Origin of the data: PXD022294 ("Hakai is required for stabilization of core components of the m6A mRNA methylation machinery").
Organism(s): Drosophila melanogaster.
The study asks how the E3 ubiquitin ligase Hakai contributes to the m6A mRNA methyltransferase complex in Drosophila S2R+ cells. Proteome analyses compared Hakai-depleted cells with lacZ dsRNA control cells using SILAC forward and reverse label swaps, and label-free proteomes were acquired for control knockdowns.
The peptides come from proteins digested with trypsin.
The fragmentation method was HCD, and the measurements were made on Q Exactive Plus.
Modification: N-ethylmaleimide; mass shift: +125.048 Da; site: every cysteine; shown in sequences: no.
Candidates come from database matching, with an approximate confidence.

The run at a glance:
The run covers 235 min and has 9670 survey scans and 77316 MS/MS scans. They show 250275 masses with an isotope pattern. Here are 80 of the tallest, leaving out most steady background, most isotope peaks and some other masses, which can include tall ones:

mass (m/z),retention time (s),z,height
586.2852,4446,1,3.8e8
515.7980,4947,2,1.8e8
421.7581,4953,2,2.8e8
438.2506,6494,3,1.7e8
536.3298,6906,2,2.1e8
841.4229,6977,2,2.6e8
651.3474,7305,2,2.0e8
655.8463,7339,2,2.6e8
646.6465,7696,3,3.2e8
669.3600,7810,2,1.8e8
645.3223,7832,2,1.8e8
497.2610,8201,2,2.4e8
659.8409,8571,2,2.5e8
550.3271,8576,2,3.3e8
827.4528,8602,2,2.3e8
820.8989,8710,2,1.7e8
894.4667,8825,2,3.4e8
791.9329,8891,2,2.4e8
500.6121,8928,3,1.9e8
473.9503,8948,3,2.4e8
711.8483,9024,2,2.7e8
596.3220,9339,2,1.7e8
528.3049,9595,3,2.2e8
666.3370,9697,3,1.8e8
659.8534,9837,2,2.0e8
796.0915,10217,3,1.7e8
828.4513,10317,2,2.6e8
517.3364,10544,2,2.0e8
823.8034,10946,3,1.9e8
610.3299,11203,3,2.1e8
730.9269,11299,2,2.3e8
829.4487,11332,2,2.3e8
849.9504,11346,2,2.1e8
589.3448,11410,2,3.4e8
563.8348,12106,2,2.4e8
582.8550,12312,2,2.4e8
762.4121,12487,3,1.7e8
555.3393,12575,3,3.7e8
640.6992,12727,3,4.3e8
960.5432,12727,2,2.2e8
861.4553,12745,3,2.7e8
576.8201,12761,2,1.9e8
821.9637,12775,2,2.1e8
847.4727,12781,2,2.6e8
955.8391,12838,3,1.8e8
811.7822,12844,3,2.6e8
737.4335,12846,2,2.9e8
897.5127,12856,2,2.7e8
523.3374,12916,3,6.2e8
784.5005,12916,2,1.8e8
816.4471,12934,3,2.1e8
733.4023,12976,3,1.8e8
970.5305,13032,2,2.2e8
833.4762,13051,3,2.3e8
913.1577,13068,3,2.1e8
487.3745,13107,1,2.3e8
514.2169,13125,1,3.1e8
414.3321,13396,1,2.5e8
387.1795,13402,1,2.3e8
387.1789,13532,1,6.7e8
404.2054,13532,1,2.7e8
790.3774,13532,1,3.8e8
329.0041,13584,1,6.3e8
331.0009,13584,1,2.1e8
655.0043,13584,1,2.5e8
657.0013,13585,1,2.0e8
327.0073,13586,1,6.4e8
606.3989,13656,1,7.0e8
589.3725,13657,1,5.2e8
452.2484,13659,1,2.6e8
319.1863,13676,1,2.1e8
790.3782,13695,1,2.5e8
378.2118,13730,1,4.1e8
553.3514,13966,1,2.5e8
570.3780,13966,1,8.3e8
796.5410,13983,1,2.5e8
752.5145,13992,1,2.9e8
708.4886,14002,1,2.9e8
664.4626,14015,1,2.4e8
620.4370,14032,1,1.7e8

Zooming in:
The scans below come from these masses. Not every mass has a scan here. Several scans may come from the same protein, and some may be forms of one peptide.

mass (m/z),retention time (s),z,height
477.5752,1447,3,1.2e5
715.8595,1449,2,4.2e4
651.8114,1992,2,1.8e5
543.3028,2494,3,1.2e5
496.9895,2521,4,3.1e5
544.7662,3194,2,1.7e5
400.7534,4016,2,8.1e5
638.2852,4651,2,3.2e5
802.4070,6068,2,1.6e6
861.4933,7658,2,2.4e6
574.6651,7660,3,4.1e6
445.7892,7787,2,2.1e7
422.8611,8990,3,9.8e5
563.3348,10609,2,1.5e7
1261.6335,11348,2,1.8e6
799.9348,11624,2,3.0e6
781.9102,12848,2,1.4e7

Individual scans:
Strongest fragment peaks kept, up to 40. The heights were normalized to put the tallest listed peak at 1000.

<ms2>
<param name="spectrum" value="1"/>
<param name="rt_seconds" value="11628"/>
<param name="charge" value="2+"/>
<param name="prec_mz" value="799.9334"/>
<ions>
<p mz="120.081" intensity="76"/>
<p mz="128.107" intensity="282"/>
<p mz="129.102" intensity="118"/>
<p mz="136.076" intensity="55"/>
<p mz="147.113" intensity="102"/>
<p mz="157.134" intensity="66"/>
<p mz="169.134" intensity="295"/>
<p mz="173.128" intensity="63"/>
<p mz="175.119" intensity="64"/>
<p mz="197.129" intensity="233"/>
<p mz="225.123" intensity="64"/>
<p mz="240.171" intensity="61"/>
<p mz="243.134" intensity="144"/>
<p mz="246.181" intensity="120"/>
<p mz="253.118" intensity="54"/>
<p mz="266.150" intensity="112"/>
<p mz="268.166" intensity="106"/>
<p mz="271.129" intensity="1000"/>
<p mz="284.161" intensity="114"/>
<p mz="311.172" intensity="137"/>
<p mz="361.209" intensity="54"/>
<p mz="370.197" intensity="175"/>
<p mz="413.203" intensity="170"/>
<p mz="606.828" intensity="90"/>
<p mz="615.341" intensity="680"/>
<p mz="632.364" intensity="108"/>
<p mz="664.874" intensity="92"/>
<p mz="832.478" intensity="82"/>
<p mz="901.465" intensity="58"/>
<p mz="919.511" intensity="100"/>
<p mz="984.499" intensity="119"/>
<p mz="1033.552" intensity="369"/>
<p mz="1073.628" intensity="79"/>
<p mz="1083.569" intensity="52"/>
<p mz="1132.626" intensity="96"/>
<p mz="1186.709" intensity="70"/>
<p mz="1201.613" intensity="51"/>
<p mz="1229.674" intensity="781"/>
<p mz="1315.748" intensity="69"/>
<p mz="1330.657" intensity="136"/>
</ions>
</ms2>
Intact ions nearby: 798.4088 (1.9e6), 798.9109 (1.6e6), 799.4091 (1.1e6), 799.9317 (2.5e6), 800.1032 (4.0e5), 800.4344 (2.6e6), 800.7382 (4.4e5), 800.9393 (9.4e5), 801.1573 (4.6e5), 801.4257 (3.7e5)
Call: no confident match

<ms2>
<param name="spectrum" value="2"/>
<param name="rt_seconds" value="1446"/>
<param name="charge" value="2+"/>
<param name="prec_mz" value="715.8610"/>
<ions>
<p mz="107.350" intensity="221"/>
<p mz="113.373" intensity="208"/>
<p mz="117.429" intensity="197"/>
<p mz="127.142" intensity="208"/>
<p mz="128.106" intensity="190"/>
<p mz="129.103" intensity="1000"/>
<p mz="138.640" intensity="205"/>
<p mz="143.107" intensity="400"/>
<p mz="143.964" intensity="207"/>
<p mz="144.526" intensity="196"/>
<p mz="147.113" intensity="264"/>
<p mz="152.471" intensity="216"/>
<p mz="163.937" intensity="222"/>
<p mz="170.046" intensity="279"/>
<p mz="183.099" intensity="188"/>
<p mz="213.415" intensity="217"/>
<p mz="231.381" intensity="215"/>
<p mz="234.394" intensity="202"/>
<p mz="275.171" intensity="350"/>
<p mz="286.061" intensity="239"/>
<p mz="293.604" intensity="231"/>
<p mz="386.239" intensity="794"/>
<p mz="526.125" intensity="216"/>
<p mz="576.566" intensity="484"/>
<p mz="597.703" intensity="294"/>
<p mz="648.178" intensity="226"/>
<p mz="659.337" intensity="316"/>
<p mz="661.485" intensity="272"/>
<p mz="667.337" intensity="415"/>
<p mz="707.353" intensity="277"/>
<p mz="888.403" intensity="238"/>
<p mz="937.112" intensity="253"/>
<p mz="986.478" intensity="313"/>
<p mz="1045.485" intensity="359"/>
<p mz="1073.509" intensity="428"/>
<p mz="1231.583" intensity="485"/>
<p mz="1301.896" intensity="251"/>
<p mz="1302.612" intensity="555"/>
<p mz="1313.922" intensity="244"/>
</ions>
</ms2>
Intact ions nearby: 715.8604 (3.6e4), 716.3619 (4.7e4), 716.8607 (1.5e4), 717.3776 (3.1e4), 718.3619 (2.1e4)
Call: KASASVDEEQPAAK (99%)
Protein: Titin (clone 1.14, B7Z0I8)
Fragment assignments: y1-18 129.103, y4 386.239, y13 1302.612, y12 1231.583, y10 1073.509, b10 1045.485, b7 659.337, y9 986.478, p-17^2 707.353, y1 147.113

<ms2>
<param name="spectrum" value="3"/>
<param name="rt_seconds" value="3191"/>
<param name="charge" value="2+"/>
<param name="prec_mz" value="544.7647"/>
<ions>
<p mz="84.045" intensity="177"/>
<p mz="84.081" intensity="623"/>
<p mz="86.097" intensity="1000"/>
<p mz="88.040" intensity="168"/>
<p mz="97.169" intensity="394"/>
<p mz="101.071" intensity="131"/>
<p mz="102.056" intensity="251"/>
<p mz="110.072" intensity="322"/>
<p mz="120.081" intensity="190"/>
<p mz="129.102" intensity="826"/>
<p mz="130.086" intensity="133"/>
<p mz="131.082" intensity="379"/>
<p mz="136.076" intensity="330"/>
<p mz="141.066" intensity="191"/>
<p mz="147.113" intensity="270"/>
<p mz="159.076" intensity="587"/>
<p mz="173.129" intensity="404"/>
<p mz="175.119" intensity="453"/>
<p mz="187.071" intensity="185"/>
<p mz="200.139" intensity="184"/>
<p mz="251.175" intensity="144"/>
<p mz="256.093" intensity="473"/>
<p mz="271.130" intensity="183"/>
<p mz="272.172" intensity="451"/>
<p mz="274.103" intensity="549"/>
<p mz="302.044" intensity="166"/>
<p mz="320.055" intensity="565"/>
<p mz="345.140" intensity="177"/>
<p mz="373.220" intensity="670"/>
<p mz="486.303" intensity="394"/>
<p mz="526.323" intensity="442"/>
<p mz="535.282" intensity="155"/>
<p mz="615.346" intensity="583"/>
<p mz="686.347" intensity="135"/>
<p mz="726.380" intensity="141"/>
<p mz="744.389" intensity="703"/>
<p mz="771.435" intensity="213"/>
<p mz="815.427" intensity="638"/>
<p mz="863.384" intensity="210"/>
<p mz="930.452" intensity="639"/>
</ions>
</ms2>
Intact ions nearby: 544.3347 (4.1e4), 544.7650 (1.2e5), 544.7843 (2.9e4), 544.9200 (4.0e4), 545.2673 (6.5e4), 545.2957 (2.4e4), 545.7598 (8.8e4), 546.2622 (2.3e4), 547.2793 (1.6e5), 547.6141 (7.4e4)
Call: ASDAEELTPR (99%)
Protein: Titin (clone 1.14, B7Z0I8)
Fragment assignments: imm(L/I) 86.097, y6 744.389, y3 373.220, y8 930.452, y7 815.427, b2 159.076, y5 615.346, b3 274.103, b3-18 256.093, y1 175.119, y2 272.172, y4 486.303, a2 131.082, imm(E) 102.056, b2-18 141.066, int(DA) 187.071, b4 345.140, imm(E-18) 84.045, imm(D) 88.040, y6-18 726.380

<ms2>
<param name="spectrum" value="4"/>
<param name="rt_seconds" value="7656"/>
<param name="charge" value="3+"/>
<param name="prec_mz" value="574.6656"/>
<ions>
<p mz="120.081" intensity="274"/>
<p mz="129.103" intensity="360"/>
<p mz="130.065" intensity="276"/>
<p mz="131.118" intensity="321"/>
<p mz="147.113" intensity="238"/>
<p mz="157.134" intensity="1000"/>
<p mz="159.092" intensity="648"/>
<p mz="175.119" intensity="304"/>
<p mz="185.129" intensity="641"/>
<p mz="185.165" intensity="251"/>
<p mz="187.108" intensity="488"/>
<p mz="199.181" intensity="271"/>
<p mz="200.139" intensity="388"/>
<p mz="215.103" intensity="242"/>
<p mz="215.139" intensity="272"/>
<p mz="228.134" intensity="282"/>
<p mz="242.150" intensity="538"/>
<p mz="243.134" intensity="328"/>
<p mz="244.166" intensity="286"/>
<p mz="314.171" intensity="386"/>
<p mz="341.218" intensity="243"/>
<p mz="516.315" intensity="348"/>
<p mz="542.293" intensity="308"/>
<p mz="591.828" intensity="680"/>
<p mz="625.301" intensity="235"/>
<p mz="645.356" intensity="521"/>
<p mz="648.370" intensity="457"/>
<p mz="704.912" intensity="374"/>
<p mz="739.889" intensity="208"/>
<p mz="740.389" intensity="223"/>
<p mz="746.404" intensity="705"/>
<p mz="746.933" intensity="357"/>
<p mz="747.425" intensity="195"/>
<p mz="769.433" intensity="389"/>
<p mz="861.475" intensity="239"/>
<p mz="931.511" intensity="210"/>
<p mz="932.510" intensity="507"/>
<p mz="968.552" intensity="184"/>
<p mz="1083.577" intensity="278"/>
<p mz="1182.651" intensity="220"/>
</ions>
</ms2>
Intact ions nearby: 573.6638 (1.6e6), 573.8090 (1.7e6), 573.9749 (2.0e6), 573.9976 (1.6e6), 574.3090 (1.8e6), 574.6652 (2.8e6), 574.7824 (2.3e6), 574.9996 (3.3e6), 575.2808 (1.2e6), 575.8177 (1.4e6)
Call: ALELIVDSSPRPVTPK (99%)
Protein: Titin (clone 1.14, B7Z0I8)
Fragment assignments: a2 157.134, y11^2 591.828, b2 185.129, y12^2 648.370, y14^2 769.433, b3 314.171, y13^2 704.912, y1-18 129.103, y10^2 542.293, y2 244.166, y10 1083.577, y1 147.113, y11 1182.651, y9 968.552

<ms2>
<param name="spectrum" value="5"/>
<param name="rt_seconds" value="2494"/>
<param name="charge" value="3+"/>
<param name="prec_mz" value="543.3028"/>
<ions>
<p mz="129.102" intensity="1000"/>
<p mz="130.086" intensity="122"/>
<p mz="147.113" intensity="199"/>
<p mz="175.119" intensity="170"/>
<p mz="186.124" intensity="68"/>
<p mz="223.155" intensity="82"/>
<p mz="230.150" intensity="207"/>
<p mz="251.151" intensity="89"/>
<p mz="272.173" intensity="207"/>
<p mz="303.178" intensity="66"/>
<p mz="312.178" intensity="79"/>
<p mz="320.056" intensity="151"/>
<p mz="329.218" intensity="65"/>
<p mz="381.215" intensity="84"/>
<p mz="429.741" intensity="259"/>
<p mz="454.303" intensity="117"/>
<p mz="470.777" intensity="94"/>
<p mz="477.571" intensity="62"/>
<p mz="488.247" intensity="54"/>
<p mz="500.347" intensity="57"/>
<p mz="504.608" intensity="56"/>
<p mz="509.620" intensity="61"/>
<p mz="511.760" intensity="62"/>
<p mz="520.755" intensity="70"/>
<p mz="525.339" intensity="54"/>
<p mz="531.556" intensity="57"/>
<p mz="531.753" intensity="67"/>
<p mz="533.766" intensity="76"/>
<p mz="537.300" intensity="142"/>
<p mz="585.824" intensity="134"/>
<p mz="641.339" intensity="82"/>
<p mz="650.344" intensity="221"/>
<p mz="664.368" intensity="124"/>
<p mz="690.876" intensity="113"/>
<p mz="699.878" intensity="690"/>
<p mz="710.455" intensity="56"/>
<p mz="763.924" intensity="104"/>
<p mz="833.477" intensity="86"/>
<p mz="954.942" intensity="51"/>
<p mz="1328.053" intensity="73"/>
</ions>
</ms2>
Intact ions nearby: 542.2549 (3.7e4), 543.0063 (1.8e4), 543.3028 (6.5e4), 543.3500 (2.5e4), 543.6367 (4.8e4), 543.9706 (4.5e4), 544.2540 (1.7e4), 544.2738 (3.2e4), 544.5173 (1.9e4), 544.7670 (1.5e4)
Call: TKVETETEKQPPIK (99%)
Protein: Titin (clone 1.14, B7Z0I8)
Fragment assignments: y1-18 129.102, y12^2 699.878, y11^2 650.344, b2 230.150, y1 147.113, p-18^3 537.300, y10^2 585.824, y1-17 130.086, y4 454.303, y12-18^2 690.876, y13^2 763.924, y8^2 470.777, y11-18^2 641.339, b3 329.218, y13^3 509.620, y6 710.455

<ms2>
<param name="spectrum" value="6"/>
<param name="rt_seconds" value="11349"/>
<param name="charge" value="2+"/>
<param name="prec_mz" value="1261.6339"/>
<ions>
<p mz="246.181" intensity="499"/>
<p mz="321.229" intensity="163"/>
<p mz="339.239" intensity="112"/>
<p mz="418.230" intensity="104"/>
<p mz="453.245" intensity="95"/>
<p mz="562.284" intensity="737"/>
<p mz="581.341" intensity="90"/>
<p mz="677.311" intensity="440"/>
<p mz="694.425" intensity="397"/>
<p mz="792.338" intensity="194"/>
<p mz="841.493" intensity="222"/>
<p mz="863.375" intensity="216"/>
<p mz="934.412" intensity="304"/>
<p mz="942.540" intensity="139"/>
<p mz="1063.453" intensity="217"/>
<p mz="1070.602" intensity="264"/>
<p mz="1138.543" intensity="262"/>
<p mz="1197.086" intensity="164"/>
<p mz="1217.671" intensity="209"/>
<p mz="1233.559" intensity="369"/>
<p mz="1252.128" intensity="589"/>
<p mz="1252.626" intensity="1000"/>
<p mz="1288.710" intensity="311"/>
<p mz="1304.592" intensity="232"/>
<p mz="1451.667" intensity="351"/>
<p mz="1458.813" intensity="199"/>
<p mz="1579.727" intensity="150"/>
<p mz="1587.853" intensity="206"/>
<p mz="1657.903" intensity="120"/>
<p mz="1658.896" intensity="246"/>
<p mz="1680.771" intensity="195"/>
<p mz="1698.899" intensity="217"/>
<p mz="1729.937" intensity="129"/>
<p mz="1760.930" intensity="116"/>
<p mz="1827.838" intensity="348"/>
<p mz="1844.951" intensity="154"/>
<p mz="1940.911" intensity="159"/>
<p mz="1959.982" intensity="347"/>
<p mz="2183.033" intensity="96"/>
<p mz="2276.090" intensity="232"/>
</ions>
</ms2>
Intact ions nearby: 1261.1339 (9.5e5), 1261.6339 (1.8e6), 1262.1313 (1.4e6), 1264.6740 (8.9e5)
Call: no confident match

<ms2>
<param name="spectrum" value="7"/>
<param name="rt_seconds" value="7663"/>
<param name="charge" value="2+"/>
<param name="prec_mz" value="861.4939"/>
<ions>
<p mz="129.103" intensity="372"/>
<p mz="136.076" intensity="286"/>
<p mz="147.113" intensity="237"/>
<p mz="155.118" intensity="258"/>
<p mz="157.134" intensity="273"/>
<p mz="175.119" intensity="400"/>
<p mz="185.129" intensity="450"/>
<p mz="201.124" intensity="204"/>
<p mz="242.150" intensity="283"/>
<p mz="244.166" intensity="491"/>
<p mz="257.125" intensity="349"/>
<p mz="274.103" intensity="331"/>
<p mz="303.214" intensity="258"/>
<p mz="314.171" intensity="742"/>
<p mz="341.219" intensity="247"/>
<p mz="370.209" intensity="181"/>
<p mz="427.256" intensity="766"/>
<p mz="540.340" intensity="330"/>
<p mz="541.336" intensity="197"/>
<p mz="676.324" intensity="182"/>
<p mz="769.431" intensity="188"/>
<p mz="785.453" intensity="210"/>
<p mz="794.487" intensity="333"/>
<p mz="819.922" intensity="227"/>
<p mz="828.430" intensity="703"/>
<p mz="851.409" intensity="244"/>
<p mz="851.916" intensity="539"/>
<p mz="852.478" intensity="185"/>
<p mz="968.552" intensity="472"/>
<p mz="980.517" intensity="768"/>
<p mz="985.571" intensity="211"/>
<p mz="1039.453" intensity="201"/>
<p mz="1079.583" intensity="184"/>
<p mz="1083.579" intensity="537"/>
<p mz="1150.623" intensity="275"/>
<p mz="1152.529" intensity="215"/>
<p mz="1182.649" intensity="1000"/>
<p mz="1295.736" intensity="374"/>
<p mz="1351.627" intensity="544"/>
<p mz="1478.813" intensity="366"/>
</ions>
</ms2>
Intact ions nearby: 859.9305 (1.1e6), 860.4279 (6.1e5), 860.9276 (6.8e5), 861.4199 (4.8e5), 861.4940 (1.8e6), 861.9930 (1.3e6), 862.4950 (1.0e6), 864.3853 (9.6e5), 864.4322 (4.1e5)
Same neutral mass as scan 4, at another charge and at about the same time. Recurring here: scan 4's b2, b3, y1, y2, y9, y10, y11 and y14^2.
Call: ALELIVDSSPRPVTPK (99%)
Protein: Titin (clone 1.14, B7Z0I8)
Fragment assignments: y11 1182.649, b4 427.256, b3 314.171, y10 1083.579, y2 244.166, y9 968.552, b2 185.129, y12 1295.736, y1-18 129.103, b14 1478.813, y7 794.487, b5 540.340, a2 157.134, y1 147.113, int(VT) 201.124, y5 541.336, y14^2 769.431

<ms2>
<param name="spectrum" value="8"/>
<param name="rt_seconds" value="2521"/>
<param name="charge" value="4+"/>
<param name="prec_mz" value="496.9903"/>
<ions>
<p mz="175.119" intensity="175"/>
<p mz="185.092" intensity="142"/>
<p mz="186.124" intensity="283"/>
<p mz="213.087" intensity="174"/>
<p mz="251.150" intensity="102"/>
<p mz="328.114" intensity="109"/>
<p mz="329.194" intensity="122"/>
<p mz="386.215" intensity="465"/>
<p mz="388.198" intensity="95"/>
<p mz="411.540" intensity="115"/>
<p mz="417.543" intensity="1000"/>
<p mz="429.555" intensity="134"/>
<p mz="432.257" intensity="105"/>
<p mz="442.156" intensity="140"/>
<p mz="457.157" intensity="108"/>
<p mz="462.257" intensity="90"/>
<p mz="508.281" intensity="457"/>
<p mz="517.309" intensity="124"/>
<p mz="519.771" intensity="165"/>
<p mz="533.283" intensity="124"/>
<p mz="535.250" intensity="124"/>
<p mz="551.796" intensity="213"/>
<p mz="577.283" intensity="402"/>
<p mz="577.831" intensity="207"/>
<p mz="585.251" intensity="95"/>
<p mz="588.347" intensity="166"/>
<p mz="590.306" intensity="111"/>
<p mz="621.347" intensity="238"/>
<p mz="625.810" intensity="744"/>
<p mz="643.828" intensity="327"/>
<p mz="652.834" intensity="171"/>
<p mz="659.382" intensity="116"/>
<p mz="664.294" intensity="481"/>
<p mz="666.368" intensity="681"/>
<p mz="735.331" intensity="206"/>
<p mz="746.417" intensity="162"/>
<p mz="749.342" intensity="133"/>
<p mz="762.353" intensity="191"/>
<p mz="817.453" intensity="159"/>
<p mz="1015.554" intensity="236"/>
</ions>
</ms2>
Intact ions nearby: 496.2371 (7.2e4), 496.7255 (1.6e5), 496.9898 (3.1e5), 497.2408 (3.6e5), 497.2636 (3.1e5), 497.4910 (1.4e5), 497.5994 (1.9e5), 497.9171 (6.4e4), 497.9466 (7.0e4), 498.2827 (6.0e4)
Call: KNYEEAPDDEKPHSGLR (99%)
Protein: Titin (clone 1.14, B7Z0I8)
Fragment assignments: y11^3 417.543, y11^2 625.810, y6 666.368, b5 664.294, y10^2 577.283, b6 735.331, y1 175.119, int(PD) 213.087, y9^2 519.771, int(PD-28) 185.092, b4 535.250, int(PDD) 328.114, int(PDDE) 457.157, y4 432.257, b3-18 388.198, int(PDDEK) 585.251, y8^2 462.257

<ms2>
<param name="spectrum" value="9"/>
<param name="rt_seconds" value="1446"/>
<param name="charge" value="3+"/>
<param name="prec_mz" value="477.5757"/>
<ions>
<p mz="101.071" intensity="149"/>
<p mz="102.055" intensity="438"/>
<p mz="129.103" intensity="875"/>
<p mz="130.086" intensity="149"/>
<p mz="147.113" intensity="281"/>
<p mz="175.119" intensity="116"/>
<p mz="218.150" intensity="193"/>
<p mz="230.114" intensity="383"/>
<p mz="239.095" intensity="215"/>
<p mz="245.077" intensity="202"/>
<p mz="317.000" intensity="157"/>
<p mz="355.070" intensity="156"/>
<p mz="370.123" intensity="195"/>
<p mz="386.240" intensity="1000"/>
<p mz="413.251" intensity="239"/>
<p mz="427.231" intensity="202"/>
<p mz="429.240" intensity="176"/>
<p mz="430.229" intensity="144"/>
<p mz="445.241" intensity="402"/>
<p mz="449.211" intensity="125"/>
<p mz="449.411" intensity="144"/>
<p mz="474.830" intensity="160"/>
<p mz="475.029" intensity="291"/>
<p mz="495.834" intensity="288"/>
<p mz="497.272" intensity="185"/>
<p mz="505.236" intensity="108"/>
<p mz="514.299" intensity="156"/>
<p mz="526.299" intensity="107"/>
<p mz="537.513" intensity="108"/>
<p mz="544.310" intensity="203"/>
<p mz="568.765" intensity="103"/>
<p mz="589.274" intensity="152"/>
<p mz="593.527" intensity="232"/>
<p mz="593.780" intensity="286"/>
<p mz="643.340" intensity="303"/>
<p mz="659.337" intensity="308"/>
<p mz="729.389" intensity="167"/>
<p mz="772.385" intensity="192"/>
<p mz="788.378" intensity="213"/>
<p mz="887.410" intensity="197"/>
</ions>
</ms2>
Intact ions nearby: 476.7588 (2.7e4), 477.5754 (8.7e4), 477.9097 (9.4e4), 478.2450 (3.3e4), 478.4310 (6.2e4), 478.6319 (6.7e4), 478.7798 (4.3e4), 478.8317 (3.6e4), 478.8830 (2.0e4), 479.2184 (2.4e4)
The same neutral mass as scan 2, at another charge and at about the same time. Recurring here: that scan's b7, y1 and y4.
Call: KASASVDEEQPAAK (99%)
Protein: Titin (clone 1.14, B7Z0I8)
Fragment assignments: y4 386.240, y1-18 129.103, imm(E) 102.055, b5 445.241, int(ASA) 230.114, b7 659.337, y6 643.340, y1 147.113, b8 788.378, b6 544.310, int(DE) 245.077, b5-18 427.231, y8 887.410, y2 218.150, y7 772.385, y5-17 497.272, y5 514.299, imm(Q) 101.071, y1-17 130.086, b6-18 526.299

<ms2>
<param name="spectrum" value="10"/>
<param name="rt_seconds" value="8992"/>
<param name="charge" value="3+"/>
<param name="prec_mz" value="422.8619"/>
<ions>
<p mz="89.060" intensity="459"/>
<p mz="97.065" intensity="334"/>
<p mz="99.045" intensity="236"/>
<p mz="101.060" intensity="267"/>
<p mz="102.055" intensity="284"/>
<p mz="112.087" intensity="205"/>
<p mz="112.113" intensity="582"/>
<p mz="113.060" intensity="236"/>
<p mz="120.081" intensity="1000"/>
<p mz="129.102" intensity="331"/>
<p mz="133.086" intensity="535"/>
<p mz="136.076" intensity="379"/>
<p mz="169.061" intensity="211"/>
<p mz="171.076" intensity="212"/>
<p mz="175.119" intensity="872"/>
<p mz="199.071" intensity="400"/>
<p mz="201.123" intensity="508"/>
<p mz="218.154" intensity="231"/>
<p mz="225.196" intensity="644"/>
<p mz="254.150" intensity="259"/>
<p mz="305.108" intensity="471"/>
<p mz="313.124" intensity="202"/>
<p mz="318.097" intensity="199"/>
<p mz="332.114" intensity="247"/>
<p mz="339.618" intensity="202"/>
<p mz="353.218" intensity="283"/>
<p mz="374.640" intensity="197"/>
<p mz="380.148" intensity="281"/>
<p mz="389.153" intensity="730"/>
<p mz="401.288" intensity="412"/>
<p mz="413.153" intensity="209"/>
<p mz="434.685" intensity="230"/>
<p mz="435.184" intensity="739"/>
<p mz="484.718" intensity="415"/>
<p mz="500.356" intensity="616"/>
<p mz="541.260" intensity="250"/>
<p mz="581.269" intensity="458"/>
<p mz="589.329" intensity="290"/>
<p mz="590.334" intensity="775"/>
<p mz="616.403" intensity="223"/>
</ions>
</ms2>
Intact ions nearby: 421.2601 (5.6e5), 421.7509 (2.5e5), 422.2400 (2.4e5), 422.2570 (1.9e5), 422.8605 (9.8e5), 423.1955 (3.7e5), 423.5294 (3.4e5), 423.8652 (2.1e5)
Call: unassigned

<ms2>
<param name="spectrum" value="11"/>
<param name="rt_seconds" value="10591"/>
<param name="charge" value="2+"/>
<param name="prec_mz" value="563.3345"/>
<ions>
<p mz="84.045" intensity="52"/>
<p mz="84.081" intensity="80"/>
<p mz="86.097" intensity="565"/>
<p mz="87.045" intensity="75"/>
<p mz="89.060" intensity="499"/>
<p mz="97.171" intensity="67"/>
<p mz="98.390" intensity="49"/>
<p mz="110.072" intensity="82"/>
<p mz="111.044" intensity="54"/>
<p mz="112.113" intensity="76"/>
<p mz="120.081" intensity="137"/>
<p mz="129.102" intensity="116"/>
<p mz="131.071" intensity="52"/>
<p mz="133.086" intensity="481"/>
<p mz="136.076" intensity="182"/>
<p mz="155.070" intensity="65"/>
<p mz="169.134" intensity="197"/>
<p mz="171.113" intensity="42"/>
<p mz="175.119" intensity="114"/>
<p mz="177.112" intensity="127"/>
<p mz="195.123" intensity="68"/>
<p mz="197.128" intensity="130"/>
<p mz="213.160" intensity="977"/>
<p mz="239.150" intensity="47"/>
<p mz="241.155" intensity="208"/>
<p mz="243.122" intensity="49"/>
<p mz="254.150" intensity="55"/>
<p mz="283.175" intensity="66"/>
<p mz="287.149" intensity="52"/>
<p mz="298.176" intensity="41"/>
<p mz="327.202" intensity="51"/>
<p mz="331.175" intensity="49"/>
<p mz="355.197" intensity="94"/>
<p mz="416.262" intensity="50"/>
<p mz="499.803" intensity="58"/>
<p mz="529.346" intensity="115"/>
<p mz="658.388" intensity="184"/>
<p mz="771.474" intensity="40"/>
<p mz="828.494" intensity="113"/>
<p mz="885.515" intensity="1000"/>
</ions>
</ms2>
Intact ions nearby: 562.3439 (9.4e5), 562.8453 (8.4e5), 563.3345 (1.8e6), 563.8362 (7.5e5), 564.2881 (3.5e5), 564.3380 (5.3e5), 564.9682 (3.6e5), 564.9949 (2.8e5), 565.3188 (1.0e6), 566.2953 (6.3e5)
Call: no confident match

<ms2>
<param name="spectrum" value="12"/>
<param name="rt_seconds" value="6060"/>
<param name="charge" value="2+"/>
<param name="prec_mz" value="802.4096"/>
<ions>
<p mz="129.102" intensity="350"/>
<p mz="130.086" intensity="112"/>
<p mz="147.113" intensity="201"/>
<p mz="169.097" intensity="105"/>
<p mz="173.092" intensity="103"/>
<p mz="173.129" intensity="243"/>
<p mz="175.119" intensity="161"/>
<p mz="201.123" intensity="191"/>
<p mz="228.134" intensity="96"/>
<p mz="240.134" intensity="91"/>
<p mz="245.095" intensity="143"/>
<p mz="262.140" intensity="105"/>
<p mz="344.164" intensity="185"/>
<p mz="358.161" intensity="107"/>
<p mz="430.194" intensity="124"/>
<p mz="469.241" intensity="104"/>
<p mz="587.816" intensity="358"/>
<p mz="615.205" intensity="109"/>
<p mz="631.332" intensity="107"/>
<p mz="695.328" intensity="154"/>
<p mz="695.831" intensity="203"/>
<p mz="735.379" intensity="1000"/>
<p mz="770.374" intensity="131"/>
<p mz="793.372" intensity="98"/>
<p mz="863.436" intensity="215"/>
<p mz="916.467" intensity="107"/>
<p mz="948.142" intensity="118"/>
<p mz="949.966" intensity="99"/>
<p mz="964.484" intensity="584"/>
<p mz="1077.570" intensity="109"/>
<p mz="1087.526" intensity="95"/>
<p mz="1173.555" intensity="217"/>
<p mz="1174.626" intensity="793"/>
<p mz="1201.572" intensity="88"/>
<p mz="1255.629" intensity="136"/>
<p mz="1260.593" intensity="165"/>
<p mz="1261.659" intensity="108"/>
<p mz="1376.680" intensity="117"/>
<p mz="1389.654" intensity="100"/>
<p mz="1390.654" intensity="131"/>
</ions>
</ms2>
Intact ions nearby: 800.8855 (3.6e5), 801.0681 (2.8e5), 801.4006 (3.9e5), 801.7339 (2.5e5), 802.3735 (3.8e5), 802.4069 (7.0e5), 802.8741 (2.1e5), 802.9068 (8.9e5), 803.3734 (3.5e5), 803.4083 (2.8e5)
Call: AGVDSPITQPTQYAR (99%)
Protein: Ubiquitin carboxyl-terminal hydrolase (Usp8, Q8MQX4)
Fragment assignments: y6 735.379, y10 1174.626, y8 964.484, y10^2 587.816, y7 863.436, y1 175.119, b5 430.194, y12 1376.680, y9 1077.570, y11 1261.659, y11^2 631.332, b3 228.134

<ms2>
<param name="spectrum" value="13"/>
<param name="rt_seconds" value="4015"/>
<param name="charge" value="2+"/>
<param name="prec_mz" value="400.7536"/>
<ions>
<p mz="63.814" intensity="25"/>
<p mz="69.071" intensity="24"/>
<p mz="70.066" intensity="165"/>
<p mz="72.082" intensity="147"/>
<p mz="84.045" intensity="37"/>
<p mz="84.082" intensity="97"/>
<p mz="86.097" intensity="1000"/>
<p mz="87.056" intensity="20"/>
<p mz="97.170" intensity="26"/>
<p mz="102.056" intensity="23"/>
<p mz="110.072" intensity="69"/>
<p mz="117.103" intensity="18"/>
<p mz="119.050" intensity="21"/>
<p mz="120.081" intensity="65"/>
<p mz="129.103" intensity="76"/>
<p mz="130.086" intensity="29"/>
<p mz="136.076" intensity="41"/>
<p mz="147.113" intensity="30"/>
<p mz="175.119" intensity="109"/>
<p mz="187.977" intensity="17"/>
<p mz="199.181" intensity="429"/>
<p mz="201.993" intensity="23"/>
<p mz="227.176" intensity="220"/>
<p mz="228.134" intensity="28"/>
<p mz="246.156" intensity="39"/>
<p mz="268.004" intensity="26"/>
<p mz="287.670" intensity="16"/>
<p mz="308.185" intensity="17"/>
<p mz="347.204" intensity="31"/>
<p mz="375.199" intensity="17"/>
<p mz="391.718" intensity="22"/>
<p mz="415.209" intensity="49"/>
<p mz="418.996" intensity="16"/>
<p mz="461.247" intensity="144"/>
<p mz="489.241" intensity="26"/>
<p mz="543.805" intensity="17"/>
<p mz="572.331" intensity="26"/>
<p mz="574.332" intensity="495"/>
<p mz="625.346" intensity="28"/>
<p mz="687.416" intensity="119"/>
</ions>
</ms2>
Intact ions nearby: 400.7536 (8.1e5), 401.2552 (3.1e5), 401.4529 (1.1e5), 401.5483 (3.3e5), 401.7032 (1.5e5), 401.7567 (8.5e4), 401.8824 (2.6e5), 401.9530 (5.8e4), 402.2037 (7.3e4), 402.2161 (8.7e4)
Call: ILLNTAR (95%)
Protein: Ubiquitin carboxyl-terminal hydrolase (Usp8, Q8MQX4)
Fragment assignments: imm(L/I) 86.097, y5 574.332, a2 199.181, b2 227.176, y4 461.247, y6 687.416, y1 175.119, y2 246.156, y3 347.204, int(LN) 228.134, imm(N) 87.056, y5^2 287.670

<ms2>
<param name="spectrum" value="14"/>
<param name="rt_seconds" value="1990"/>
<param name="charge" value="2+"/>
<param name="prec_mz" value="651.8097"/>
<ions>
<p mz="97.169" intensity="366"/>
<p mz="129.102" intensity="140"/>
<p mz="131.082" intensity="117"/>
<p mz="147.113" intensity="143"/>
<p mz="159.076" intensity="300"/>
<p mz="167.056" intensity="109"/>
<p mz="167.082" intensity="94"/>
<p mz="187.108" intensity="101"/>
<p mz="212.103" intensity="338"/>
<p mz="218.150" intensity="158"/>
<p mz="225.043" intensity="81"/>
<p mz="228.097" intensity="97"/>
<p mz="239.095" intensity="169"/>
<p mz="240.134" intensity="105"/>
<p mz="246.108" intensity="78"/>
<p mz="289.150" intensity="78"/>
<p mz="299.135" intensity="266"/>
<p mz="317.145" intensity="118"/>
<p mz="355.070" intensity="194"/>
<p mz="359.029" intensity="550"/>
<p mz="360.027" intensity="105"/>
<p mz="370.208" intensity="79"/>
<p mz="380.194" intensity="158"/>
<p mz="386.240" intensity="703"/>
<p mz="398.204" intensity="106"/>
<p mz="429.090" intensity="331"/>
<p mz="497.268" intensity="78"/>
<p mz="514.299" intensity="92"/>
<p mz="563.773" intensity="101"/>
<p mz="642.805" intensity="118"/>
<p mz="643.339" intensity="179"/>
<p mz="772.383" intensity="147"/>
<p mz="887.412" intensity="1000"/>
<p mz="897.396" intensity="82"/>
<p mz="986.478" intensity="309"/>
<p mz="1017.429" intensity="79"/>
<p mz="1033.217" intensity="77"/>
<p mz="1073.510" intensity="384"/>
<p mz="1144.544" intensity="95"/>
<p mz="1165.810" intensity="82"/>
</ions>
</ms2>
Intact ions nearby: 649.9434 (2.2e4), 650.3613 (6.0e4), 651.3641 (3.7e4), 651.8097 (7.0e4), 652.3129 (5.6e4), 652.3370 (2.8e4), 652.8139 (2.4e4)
Against scan 9, the neutral mass is about 128.10 Da lighter. Shared peaks include scan 9's y1, y2, y4, y5, y6, y7 and y8. Shifted by that mass: scan 9's b5 to 317.145 (b4 here).
Call: ASASVDEEQPAAK (99%)
Protein: Titin (clone 1.14, B7Z0I8)
Fragment assignments: y8 887.412, y4 386.240, y10 1073.510, b3-18 212.103, y9 986.478, b2 159.076, b4-18 299.135, y6 643.339, y2 218.150, y7 772.383, y1 147.113, y1-18 129.102, p-18^2 642.805, b4 317.145, a2 131.082, b5-18 398.204, int(PAA) 240.134, y11-18^2 563.773, int(SV) 187.108, int(SAS-18) 228.097, y11 1144.544, y5 514.299, int(SAS) 246.108, a4 289.150, y5-17 497.268

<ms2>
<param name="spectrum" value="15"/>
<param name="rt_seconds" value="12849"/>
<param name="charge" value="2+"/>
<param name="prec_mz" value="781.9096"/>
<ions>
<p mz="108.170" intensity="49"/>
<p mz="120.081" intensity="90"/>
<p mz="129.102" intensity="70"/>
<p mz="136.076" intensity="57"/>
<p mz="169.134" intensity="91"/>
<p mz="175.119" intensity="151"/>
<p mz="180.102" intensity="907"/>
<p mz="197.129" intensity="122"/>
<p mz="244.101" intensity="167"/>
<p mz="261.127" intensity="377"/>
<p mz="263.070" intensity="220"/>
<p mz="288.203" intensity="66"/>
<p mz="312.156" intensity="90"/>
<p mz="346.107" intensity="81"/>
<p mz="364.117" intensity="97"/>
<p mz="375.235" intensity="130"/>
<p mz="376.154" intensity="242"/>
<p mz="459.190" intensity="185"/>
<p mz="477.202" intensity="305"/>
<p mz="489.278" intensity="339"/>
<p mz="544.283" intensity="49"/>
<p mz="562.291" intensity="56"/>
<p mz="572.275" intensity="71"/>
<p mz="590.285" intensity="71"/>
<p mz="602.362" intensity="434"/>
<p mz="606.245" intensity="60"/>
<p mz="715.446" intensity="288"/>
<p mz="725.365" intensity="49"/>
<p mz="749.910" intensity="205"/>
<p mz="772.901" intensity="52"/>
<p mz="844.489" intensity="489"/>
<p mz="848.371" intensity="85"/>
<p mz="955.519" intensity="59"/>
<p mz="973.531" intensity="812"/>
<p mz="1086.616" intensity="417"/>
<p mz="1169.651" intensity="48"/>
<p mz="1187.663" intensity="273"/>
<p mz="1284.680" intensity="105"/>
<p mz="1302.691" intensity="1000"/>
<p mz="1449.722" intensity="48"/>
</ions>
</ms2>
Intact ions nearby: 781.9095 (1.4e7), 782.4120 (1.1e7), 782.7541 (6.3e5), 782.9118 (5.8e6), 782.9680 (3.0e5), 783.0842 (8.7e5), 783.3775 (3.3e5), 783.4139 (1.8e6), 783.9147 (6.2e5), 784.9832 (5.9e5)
Call: IM[+15.9949]DTLEEIINSLR (99%)
Protein: Ubiquitin carboxyl-terminal hydrolase (Usp8, Q8MQX4)
Fragment assignments: y11 1302.691, y8 973.531, y7 844.489, y5 602.362, y9 1086.616, b2 261.127, y4 489.278, b4 477.202, y6 715.446, y10 1187.663, b3 376.154, int(M[+15.9949]D) 263.070, p-64^2 749.910, b4-18 459.190, y1 175.119, y3 375.235, b2-64 197.129, y11-18 1284.680, int(M[+15.9949]DT) 364.117, b3-64 312.156, b7 848.371, int(M[+15.9949]DT-18) 346.107, b5-18 572.275, b5 590.285, y2 288.203, y8-18 955.519, a5 562.291, p-18^2 772.901, y12^2 725.365, y10-18 1169.651, y12 1449.722

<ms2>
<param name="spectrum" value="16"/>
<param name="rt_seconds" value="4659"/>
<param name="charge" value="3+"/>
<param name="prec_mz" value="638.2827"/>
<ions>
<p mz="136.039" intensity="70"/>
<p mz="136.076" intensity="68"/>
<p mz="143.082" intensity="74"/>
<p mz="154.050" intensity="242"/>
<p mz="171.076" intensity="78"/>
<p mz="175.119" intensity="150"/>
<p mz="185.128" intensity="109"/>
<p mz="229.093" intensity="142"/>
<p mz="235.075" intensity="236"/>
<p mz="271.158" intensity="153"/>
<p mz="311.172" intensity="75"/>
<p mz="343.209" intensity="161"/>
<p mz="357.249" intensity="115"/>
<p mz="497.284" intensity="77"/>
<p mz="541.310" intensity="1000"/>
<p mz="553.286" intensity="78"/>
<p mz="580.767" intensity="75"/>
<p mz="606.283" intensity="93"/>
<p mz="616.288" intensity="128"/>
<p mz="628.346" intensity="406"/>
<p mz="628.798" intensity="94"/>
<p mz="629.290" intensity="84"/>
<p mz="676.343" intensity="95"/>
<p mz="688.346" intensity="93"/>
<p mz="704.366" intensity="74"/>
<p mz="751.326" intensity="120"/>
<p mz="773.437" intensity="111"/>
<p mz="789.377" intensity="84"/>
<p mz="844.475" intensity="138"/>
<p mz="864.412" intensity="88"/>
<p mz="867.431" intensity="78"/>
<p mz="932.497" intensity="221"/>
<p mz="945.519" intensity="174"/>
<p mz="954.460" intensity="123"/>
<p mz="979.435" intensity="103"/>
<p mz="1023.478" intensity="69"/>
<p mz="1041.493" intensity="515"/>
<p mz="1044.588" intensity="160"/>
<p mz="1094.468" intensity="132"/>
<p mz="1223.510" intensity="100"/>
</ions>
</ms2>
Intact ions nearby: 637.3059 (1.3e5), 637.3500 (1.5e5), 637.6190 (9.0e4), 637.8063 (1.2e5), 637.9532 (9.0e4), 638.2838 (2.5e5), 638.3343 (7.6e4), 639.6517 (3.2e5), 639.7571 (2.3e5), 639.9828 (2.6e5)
Call: KNYTEDLDDEM[+15.9949]PTPAR at M+2 (90%)
Protein: Titin (clone 1.14, B7Z0I8)
Fragment assignments: y5 541.310, y3 343.209, y5^2 271.158, y1 175.119, b9 1094.468, p-64^3 616.288, b6 751.326, b8 979.435, b10 1223.510, y6 688.346, b7 864.412, y10^2 580.767, imm(Y) 136.076

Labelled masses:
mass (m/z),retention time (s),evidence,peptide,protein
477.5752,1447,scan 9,KASASVDEEQPAAK,clone 1.14
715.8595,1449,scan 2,KASASVDEEQPAAK,clone 1.14
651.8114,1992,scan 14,ASASVDEEQPAAK,clone 1.14
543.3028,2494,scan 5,TKVETETEKQPPIK,clone 1.14
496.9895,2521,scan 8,KNYEEAPDDEKPHSGLR,clone 1.14
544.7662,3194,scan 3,ASDAEELTPR,clone 1.14
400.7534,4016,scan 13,ILLNTAR,Usp8
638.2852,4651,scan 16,KNYTEDLDDEM[+15.9949]PTPAR at M+2,clone 1.14
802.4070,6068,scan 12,AGVDSPITQPTQYAR,Usp8
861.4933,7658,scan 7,ALELIVDSSPRPVTPK,clone 1.14
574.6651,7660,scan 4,ALELIVDSSPRPVTPK,clone 1.14
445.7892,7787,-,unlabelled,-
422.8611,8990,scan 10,unlabelled,-
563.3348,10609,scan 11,unlabelled,-
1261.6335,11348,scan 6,unlabelled,-
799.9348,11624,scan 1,unlabelled,-
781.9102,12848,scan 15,IM[+15.9949]DTLEEIINSLR,Usp8

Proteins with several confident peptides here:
- Scans 2, 3, 4, 5, 7, 8, 9, 14 and 16: 7 peptides of Titin (clone 1.14, B7Z0I8). These scans cover residues 3072-3085, 3129-3138, 3148-3164, 3225-3240, 3251-3266 and 3337-3350 of its 3441 residues.
- Scans 12, 13 and 15: 3 peptides of Ubiquitin carboxyl-terminal hydrolase (Usp8, Q8MQX4). These scans cover residues 32-38, 96-108 and 131-145 of its 896 residues.